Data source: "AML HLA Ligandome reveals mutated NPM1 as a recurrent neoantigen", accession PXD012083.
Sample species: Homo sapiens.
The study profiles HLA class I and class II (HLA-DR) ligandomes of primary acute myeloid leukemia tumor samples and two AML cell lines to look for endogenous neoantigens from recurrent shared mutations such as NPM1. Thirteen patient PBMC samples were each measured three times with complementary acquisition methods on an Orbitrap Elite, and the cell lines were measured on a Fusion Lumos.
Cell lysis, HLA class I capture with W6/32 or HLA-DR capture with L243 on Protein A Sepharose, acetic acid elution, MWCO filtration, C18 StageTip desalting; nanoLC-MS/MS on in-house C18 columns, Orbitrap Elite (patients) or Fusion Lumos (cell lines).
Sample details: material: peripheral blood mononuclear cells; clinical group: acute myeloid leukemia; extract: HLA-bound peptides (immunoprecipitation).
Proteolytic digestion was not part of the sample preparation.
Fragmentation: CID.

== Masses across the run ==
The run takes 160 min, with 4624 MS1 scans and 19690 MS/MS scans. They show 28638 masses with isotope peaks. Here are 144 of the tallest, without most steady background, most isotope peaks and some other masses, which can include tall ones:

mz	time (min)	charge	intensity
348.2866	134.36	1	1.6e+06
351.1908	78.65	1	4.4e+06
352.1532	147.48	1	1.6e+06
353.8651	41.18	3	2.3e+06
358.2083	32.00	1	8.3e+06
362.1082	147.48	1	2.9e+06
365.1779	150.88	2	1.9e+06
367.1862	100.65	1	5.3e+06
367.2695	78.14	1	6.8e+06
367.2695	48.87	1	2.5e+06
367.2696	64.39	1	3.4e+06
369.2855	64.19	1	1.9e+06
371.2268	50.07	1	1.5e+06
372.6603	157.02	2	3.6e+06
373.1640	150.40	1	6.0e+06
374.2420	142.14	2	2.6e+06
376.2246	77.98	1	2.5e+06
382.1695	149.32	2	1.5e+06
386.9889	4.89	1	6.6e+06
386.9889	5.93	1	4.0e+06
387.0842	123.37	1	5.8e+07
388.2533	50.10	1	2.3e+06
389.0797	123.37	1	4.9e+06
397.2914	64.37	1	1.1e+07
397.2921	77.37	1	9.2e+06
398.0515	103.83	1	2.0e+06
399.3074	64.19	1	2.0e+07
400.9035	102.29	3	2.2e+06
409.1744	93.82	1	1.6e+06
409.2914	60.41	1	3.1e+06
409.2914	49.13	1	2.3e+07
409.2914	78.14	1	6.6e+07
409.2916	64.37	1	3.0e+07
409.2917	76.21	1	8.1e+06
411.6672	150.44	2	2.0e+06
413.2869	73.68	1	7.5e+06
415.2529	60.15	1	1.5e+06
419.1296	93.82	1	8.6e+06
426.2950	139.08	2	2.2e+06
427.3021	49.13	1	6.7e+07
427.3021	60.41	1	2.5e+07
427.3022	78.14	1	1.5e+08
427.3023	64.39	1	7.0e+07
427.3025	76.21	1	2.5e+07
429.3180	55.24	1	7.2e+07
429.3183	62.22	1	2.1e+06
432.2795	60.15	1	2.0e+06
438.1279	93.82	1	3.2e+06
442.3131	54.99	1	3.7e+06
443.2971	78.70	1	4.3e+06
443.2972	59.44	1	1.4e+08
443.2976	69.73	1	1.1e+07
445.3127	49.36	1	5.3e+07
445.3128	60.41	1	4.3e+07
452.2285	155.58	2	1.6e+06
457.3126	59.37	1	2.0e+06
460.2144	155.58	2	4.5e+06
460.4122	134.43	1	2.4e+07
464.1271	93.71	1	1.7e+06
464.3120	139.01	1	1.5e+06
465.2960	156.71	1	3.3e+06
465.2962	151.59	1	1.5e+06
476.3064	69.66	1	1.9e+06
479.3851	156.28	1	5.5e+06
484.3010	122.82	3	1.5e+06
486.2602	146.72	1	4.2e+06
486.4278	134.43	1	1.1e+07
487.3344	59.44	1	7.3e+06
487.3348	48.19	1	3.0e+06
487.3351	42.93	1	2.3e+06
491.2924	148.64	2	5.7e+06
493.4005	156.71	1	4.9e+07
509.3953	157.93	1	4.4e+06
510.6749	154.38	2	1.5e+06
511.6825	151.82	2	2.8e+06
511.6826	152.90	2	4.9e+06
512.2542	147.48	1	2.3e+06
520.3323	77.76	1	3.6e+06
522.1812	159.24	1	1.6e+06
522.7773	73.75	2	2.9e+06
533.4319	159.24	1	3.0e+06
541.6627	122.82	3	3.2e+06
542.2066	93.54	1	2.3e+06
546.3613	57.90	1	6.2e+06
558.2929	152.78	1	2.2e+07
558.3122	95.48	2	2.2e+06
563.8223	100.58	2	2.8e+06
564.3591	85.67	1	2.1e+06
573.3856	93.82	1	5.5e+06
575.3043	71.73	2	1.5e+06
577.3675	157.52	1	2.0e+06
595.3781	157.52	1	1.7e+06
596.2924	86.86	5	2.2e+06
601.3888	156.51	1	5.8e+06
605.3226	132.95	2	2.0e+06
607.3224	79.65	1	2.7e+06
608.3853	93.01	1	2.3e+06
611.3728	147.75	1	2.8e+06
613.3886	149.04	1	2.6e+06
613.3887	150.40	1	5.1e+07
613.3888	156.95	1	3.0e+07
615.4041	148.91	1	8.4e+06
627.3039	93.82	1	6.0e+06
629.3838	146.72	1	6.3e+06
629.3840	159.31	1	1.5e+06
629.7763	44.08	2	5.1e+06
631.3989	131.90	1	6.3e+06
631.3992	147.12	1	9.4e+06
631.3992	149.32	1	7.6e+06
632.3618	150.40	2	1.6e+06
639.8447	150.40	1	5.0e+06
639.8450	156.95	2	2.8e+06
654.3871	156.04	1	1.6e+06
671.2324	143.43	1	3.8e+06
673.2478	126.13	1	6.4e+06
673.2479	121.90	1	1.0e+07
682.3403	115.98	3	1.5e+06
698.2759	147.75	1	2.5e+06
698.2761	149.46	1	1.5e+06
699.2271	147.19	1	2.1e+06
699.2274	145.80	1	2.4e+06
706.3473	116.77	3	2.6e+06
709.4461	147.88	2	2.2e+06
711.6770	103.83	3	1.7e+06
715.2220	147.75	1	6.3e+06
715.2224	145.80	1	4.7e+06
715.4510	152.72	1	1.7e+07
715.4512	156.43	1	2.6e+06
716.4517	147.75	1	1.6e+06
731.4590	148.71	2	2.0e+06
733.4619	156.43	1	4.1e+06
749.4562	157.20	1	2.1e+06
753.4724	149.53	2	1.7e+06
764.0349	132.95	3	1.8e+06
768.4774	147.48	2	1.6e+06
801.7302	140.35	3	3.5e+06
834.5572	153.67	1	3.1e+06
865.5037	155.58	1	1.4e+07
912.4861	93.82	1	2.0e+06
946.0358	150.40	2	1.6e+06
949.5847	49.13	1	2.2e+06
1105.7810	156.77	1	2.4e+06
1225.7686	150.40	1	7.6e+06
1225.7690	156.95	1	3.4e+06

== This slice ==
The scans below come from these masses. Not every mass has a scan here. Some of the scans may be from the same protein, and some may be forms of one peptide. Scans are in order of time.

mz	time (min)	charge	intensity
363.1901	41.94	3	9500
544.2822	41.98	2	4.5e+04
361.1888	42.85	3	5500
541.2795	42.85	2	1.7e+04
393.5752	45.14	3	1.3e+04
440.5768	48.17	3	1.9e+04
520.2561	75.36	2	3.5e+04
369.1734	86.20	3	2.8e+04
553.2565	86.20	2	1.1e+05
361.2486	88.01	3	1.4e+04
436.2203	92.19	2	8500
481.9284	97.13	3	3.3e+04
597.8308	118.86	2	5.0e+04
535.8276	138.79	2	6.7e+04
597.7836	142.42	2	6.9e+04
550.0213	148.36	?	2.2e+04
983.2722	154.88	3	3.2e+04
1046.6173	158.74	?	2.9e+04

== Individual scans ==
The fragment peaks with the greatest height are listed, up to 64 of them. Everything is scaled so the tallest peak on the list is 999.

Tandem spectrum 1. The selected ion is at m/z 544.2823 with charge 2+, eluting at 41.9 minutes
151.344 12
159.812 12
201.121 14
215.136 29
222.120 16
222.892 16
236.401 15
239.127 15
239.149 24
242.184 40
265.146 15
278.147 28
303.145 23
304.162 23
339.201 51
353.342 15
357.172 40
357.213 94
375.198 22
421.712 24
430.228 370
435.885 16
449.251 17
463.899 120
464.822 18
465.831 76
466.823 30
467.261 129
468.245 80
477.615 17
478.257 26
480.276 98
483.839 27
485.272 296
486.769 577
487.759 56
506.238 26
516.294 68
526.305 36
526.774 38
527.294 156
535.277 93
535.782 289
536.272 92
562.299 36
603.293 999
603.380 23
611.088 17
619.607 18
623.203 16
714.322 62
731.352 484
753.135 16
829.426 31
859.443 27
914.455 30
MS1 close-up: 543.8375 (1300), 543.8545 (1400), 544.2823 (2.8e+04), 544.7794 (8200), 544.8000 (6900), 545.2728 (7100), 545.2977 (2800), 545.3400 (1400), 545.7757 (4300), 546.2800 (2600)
Assignments: 304.162 [y2 +ER] | 375.198 [y3 +A] | 506.238 [y4 +M] | 603.293 [y5 +P] | 731.352 [y6 +Q] | 859.443 [y7 +K] | 430.228 [y7^2+] | 486.769 [y8^2+ +L] | 357.213 [b3 +DLK] | 485.272 [b4 +Q] | 714.322 [y6-17] | 357.172 [y6-18^2+] | 421.712 [y7-17^2+] | 478.257 [y8-17^2+] | 339.201 [b3-18] | 467.261 [b4-18] | 468.245 [b4-17] | 201.121 [a2] | 535.277 [precursor-18^2+] | 242.184 [int. LK]
Best candidate: DLKQPMAER
Chance of being right: 0.99
Protein: Microtubule-actin cross-linking factor 1, isoforms 1/2/3/4/5 (MACF1, Q9UPN3)

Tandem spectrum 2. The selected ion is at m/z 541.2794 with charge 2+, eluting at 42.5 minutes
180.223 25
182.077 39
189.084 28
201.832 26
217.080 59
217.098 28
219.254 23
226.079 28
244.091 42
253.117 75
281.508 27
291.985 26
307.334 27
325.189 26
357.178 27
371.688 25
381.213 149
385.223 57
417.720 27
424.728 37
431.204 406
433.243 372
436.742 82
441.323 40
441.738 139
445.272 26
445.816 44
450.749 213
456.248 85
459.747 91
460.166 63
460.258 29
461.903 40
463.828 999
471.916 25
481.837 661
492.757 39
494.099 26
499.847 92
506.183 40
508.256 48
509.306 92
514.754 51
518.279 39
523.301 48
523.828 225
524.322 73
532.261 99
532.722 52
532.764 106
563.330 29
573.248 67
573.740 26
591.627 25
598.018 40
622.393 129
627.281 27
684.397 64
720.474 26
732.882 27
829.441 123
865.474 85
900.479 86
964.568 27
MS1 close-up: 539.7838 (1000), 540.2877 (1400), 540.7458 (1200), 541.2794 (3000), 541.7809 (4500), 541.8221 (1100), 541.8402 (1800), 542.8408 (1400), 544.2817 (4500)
Assignments: 253.117 [y2 +AY] | 381.213 [y3 +K] | 509.306 [y4 +K] | 622.393 [y5 +L] | 865.474 [y7 +NE] | 433.243 [y7^2+] | 217.080 [b2 +SE] | 460.166 [b4 +NE] | 573.248 [b5 +L] | 829.441 [b7 +KK] | 900.479 [b8 +A] | 450.749 [b8^2+] | 424.728 [y7-17^2+] | 441.738 [b8-18^2+] | 189.084 [a2] | 532.764 [precursor-17^2+] | 357.178 [int. NEL]
Best candidate: SENELKKAY
Chance of being right: 0.99
Protein: DnaJ homolog subfamily A member 2 (DNAJA2, O60884)

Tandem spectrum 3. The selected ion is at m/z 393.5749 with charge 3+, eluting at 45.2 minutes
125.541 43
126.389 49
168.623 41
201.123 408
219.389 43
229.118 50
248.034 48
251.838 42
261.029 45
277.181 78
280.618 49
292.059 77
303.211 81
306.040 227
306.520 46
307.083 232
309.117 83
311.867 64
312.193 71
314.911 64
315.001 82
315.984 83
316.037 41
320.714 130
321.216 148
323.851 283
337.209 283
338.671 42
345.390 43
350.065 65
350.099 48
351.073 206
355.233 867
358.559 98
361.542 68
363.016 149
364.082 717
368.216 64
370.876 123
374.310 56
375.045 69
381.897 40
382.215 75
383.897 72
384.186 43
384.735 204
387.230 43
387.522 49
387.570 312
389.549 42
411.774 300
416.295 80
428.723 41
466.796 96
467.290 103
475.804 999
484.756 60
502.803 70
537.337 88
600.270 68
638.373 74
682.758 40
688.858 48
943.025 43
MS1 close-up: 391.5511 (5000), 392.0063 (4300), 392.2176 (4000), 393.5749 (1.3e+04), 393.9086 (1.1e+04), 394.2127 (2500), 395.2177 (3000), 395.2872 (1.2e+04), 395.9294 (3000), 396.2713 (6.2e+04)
Assignments: 303.211 [y2 +KR] | 416.295 [y3 +I] | 277.181 [y4^2+ +H] | 355.233 [y5^2+ +R] | 411.774 [y6^2+ +L] | 475.804 [y7^2+ +Q] | 229.118 [b2 +DL] | 382.215 [b6^2+] | 502.803 [b8^2+ +IK] | 467.290 [y7-17^2+] | 201.123 [a2] | 387.570 [precursor-18^3+]
Best candidate: DLQLRHIKR
Chance of being right: 0.99
Protein: BEN domain-containing protein 5 (BEND5, Q7L4P6)

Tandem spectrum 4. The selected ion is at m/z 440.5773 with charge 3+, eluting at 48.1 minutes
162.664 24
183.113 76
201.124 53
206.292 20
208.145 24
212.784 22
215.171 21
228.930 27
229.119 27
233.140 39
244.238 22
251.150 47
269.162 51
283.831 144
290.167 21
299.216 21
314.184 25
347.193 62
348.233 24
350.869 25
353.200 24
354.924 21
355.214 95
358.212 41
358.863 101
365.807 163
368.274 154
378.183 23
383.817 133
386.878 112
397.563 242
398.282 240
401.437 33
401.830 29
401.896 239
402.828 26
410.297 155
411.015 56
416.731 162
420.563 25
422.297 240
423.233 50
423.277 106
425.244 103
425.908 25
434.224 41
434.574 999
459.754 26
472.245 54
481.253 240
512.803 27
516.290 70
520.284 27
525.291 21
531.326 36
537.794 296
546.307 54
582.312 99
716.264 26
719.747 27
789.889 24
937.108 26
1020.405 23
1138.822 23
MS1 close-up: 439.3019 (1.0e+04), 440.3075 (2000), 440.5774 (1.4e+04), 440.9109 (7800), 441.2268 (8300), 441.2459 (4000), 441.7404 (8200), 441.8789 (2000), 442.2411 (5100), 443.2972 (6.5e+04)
Assignments: 423.233 [y3 +FTR] | 290.167 [y4^2+ +R] | 347.193 [y6^2+ +GG] | 425.244 [y7^2+ +R] | 546.307 [y9^2+ +LE] | 397.563 [y10^3+ +V] | 229.119 [b2 +EV] | 416.731 [y7-17^2+] | 481.253 [y8-17^2+] | 537.794 [y9-17^2+] | 201.124 [a2] | 434.574 [precursor-18^3+]
Best candidate: EVLERGGRFTR
Chance of being right: 0.99
Protein: Apoptotic chromatin condensation inducer in the nucleus (ACIN1, Q9UKV3)

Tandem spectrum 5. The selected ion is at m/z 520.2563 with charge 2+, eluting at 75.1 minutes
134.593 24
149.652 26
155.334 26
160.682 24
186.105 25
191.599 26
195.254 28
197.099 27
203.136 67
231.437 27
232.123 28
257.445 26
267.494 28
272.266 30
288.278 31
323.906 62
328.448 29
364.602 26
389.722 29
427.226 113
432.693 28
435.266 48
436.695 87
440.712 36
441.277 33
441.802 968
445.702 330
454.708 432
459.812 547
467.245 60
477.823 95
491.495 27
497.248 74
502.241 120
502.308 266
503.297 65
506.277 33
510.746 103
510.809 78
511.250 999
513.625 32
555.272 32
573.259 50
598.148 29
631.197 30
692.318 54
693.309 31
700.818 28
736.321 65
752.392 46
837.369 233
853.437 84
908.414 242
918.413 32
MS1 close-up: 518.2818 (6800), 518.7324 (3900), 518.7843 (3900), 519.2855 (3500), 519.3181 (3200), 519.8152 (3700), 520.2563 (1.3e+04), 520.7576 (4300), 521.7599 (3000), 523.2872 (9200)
Assignments: 203.136 [y2 +AL] | 467.245 [y4 +YT] | 752.392 [y6 +ER] | 853.437 [y7 +T] | 427.226 [y7^2+] | 573.259 [b5] | 736.321 [b6 +Y] | 837.369 [b7 +T] | 908.414 [b8 +A] | 454.708 [b8^2+] | 445.702 [b8-18^2+] | 511.250 [precursor-18^2+]
Best candidate: DATERYTAL
Chance of being right: 0.99
Protein: Microtubule-actin cross-linking factor 1, isoforms 1/2/3/4/5 (MACF1, Q9UPN3)

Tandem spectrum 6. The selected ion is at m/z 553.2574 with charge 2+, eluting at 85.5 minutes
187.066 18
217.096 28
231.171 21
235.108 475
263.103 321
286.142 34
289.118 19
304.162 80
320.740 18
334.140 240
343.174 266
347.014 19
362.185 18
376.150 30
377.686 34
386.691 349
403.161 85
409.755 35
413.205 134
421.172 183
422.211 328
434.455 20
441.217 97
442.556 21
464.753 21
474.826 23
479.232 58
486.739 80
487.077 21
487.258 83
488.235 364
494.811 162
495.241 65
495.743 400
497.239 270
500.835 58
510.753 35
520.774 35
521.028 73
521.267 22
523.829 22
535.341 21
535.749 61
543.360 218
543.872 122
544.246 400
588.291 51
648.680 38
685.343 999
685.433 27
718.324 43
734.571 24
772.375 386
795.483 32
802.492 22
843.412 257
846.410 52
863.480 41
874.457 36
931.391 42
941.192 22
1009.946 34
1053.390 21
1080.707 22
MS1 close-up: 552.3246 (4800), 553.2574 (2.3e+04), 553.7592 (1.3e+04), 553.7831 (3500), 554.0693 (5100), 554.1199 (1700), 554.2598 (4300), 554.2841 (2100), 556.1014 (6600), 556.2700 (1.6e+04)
Assignments: 304.162 [y2 +ER] | 441.217 [y3 +H] | 588.291 [y4 +F] | 685.343 [y5 +P] | 343.174 [y5^2+] | 772.375 [y6 +S] | 386.691 [y6^2+] | 843.412 [y7 +A] | 422.211 [y7^2+] | 495.743 [y8^2+ +F] | 263.103 [b2 +DF] | 334.140 [b3 +A] | 421.172 [b4 +S] | 931.391 [b8] | 377.686 [y6-18^2+] | 413.205 [y7-18^2+] | 486.739 [y8-18^2+] | 403.161 [b4-18] | 235.108 [a2] | 544.246 [precursor-18^2+]
Best candidate: DFASPFHER
Chance of being right: 0.99
Protein: Regulator of cell cycle RGCC (RGCC, Q9H4X1)

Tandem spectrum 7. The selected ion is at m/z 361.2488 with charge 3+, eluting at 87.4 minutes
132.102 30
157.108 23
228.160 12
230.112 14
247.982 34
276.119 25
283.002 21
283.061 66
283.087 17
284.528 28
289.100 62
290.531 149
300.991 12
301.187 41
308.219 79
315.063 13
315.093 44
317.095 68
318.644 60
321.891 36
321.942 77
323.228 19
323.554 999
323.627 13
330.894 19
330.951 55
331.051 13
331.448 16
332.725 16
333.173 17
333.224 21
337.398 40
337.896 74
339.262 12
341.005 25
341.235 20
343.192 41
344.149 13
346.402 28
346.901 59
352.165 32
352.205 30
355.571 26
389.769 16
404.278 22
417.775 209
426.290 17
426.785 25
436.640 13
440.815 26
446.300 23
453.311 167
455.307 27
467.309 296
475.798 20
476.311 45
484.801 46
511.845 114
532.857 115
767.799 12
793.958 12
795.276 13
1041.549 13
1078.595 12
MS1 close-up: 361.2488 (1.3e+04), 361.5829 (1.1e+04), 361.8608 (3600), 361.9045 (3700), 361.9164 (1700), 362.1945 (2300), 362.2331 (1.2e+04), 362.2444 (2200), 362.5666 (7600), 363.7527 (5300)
Assignments: 132.102 [y1 +L] | 157.108 [b2^2+ +RR] | 426.290 [b3 +L] | 341.235 [b5^2+ +VR] | 332.725 [b5-17^2+] | 417.775 [b7-17^2+] | 467.309 [b8-17^2+] | 355.571 [precursor-17^3+]
Best candidate: RRLVRIGVL
Chance of being right: 0.85
Protein: Small ribosomal subunit protein uS4 (RPS9, P46781)

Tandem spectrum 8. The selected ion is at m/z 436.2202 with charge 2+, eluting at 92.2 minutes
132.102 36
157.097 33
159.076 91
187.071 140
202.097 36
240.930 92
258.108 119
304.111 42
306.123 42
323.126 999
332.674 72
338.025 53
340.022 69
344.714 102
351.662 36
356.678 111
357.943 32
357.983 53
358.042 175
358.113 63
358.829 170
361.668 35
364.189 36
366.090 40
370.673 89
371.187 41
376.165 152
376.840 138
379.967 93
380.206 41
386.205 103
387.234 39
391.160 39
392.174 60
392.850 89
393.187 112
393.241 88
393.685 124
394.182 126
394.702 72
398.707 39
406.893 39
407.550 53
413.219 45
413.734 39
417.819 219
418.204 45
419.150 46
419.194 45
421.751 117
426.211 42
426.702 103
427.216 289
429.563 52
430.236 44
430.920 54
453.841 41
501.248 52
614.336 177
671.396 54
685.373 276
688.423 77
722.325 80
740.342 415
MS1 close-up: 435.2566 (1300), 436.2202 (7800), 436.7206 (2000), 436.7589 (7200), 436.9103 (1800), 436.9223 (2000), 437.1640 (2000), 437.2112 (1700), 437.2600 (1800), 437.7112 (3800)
Assignments: 132.102 [y1 +L] | 364.189 [y3 +TM] | 501.248 [y4 +H] | 614.336 [y5 +L] | 685.373 [y6 +A] | 187.071 [b2 +DA] | 258.108 [b3 +A] | 371.187 [b4 +L] | 740.342 [b7 +HTM] | 370.673 [b7^2+] | 722.325 [b7-18] | 361.668 [b7-18^2+] | 159.076 [a2] | 427.216 [precursor-18^2+]
Best candidate: DAALHTML
Chance of being right: 0.99
Protein: N-alpha-acetyltransferase 35, NatC auxiliary subunit (NAA35, Q5VZE5)

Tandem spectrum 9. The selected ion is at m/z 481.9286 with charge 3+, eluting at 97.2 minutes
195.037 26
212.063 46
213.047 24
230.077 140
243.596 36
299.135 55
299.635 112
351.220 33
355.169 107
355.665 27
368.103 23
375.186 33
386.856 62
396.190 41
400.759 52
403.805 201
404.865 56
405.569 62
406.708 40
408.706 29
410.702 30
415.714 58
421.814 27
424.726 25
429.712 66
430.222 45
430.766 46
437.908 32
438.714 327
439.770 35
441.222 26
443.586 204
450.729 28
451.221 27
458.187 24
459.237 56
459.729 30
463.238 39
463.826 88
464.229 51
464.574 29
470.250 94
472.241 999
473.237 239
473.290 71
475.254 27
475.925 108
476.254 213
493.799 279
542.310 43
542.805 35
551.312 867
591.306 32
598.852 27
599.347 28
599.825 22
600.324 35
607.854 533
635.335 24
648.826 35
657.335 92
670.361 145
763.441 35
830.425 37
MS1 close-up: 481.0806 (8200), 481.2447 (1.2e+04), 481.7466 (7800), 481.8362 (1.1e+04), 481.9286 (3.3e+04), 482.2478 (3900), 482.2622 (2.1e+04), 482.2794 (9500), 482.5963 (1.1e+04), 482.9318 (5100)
Assignments: 400.759 [y6^2+] | 493.799 [y7^2+ +W] | 551.312 [y8^2+ +D] | 607.854 [y9^2+ +I] | 405.569 [y9^3+] | 443.586 [y10^3+ +N] | 230.077 [b2 +DN] | 458.187 [b4 +ID] | 635.335 [b10^2+] | 542.310 [y8-18^2+] | 598.852 [y9-18^2+] | 475.925 [precursor-18^3+] | 476.254 [precursor-17^3+]
Best candidate: DNIDWVKIRER
Chance of being right: 0.99
Protein: CD2 antigen cytoplasmic tail-binding protein 2 (CD2BP2, O95400)

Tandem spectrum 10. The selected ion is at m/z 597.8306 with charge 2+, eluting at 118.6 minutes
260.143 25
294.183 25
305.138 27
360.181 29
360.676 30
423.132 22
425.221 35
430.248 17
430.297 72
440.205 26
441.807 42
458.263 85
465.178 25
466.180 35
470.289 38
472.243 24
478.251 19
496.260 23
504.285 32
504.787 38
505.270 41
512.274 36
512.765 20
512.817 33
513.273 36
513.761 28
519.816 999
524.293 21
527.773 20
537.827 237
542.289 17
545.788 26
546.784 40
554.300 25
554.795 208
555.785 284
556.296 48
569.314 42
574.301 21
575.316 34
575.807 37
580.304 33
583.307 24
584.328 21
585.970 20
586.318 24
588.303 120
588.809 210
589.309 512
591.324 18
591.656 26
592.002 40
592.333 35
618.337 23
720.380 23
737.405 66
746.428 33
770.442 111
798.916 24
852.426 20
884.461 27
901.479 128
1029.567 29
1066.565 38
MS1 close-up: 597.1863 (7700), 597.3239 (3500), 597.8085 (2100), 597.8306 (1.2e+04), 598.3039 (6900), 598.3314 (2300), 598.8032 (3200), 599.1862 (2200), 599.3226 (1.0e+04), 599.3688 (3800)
Assignments: 294.183 [y2 +KF] | 425.221 [y3 +M] | 737.405 [y6 +QAI] | 852.426 [y7 +D] | 1066.565 [y9 +TL] | 458.263 [b4] | 586.318 [b5 +Q] | 770.442 [b7 +AI] | 901.479 [b8 +M] | 1029.567 [b9 +K] | 720.380 [y6-17] | 884.461 [b8-17] | 589.309 [precursor-17^2+]
Best candidate: KTLDQAIMKF
Chance of being right: 0.98
Protein: DNA repair protein RAD50 (RAD50, Q92878)

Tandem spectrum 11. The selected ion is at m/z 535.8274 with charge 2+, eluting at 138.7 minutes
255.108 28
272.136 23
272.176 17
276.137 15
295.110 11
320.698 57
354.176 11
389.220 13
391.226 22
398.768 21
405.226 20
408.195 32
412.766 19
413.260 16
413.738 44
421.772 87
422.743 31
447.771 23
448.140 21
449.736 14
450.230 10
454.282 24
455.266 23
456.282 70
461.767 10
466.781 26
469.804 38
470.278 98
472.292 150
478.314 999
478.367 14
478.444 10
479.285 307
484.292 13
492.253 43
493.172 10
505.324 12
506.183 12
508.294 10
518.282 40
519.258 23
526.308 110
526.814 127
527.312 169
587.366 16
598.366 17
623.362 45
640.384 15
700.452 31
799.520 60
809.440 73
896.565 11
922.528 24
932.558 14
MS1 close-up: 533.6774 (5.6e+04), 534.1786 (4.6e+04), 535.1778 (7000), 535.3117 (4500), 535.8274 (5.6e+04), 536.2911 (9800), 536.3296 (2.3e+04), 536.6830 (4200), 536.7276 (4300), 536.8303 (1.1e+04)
Assignments: 587.366 [y4] | 700.452 [y5 +I] | 799.520 [y6 +V] | 478.314 [y7^2+ +R] | 272.136 [b2 +DR] | 484.292 [b4 +VI] | 640.384 [b5 +R] | 320.698 [b5^2+] | 413.738 [b6^2+ +W] | 470.278 [b7^2+ +I] | 469.804 [y7-17^2+] | 255.108 [b2-17] | 354.176 [b3-17] | 623.362 [b5-17] | 809.440 [b6-17] | 405.226 [b6-17^2+] | 922.528 [b7-17] | 461.767 [b7-17^2+] | 527.312 [precursor-17^2+]
Best candidate: DRVIRWIL
Chance of being right: 0.99
Protein: Liprin-alpha-1 (PPFIA1, Q13136)

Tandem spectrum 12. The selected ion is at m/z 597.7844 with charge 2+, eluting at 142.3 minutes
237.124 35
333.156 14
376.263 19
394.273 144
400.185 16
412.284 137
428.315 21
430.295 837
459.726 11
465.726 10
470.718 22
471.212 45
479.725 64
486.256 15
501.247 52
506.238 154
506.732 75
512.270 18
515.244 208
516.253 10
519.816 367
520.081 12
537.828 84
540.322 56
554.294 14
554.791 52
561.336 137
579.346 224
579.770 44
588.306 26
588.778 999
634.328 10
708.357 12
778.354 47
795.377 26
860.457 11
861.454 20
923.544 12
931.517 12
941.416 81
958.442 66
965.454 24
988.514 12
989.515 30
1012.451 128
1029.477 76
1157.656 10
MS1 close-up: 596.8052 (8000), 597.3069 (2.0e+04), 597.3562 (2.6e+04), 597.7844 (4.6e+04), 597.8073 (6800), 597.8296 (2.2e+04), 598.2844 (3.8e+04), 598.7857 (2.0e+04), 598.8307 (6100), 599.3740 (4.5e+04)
Assignments: 237.124 [y2 +AF] | 400.185 [y3 +Y] | 965.454 [y7] | 795.377 [b6] | 958.442 [b7 +Y] | 479.725 [b7^2+] | 1029.477 [b8 +A] | 515.244 [b8^2+] | 516.253 [b4-17] | 778.354 [b6-17] | 941.416 [b7-17] | 470.718 [b7-18^2+] | 471.212 [b7-17^2+] | 1012.451 [b8-17] | 506.238 [b8-18^2+] | 506.732 [b8-17^2+] | 588.778 [precursor-18^2+]
Best candidate: QTFRFDYAF
Chance of being right: 0.99
Protein: Kinesin-like protein KIF2A (KIF2A, O00139)

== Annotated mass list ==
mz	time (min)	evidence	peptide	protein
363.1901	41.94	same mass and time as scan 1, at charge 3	DLKQPMAER	MACF1
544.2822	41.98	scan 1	DLKQPMAER	MACF1
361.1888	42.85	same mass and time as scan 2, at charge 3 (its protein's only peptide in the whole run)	SENELKKAY	DNAJA2 (rests on one peptide)
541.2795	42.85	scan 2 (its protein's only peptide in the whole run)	SENELKKAY	DNAJA2 (rests on one peptide)
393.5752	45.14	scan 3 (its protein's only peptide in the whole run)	DLQLRHIKR	BEND5 (rests on one peptide)
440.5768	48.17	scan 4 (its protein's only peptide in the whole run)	EVLERGGRFTR	ACIN1 (rests on one peptide)
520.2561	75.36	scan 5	DATERYTAL	MACF1
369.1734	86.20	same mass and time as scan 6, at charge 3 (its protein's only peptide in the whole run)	DFASPFHER	RGCC (rests on one peptide)
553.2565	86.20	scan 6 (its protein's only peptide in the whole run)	DFASPFHER	RGCC (rests on one peptide)
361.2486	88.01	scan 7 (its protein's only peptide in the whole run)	RRLVRIGVL	RPS9 (rests on one peptide)
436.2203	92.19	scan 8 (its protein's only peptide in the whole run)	DAALHTML	NAA35 (rests on one peptide)
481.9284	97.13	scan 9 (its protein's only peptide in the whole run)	DNIDWVKIRER	CD2BP2 (rests on one peptide)
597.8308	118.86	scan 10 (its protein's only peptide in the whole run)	KTLDQAIMKF	RAD50 (rests on one peptide)
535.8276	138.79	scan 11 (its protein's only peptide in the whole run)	DRVIRWIL	PPFIA1 (rests on one peptide)
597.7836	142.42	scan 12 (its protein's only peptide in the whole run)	QTFRFDYAF	KIF2A (rests on one peptide)
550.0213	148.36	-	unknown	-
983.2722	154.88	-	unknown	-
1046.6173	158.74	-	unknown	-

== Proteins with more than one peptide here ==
- Scans 1 and 5: 2 peptides of Microtubule-actin cross-linking factor 1, isoforms 1/2/3/4/5 (MACF1, Q9UPN3). These scans cover residues 3533-3541 and 3975-3983 of its 7388 residues.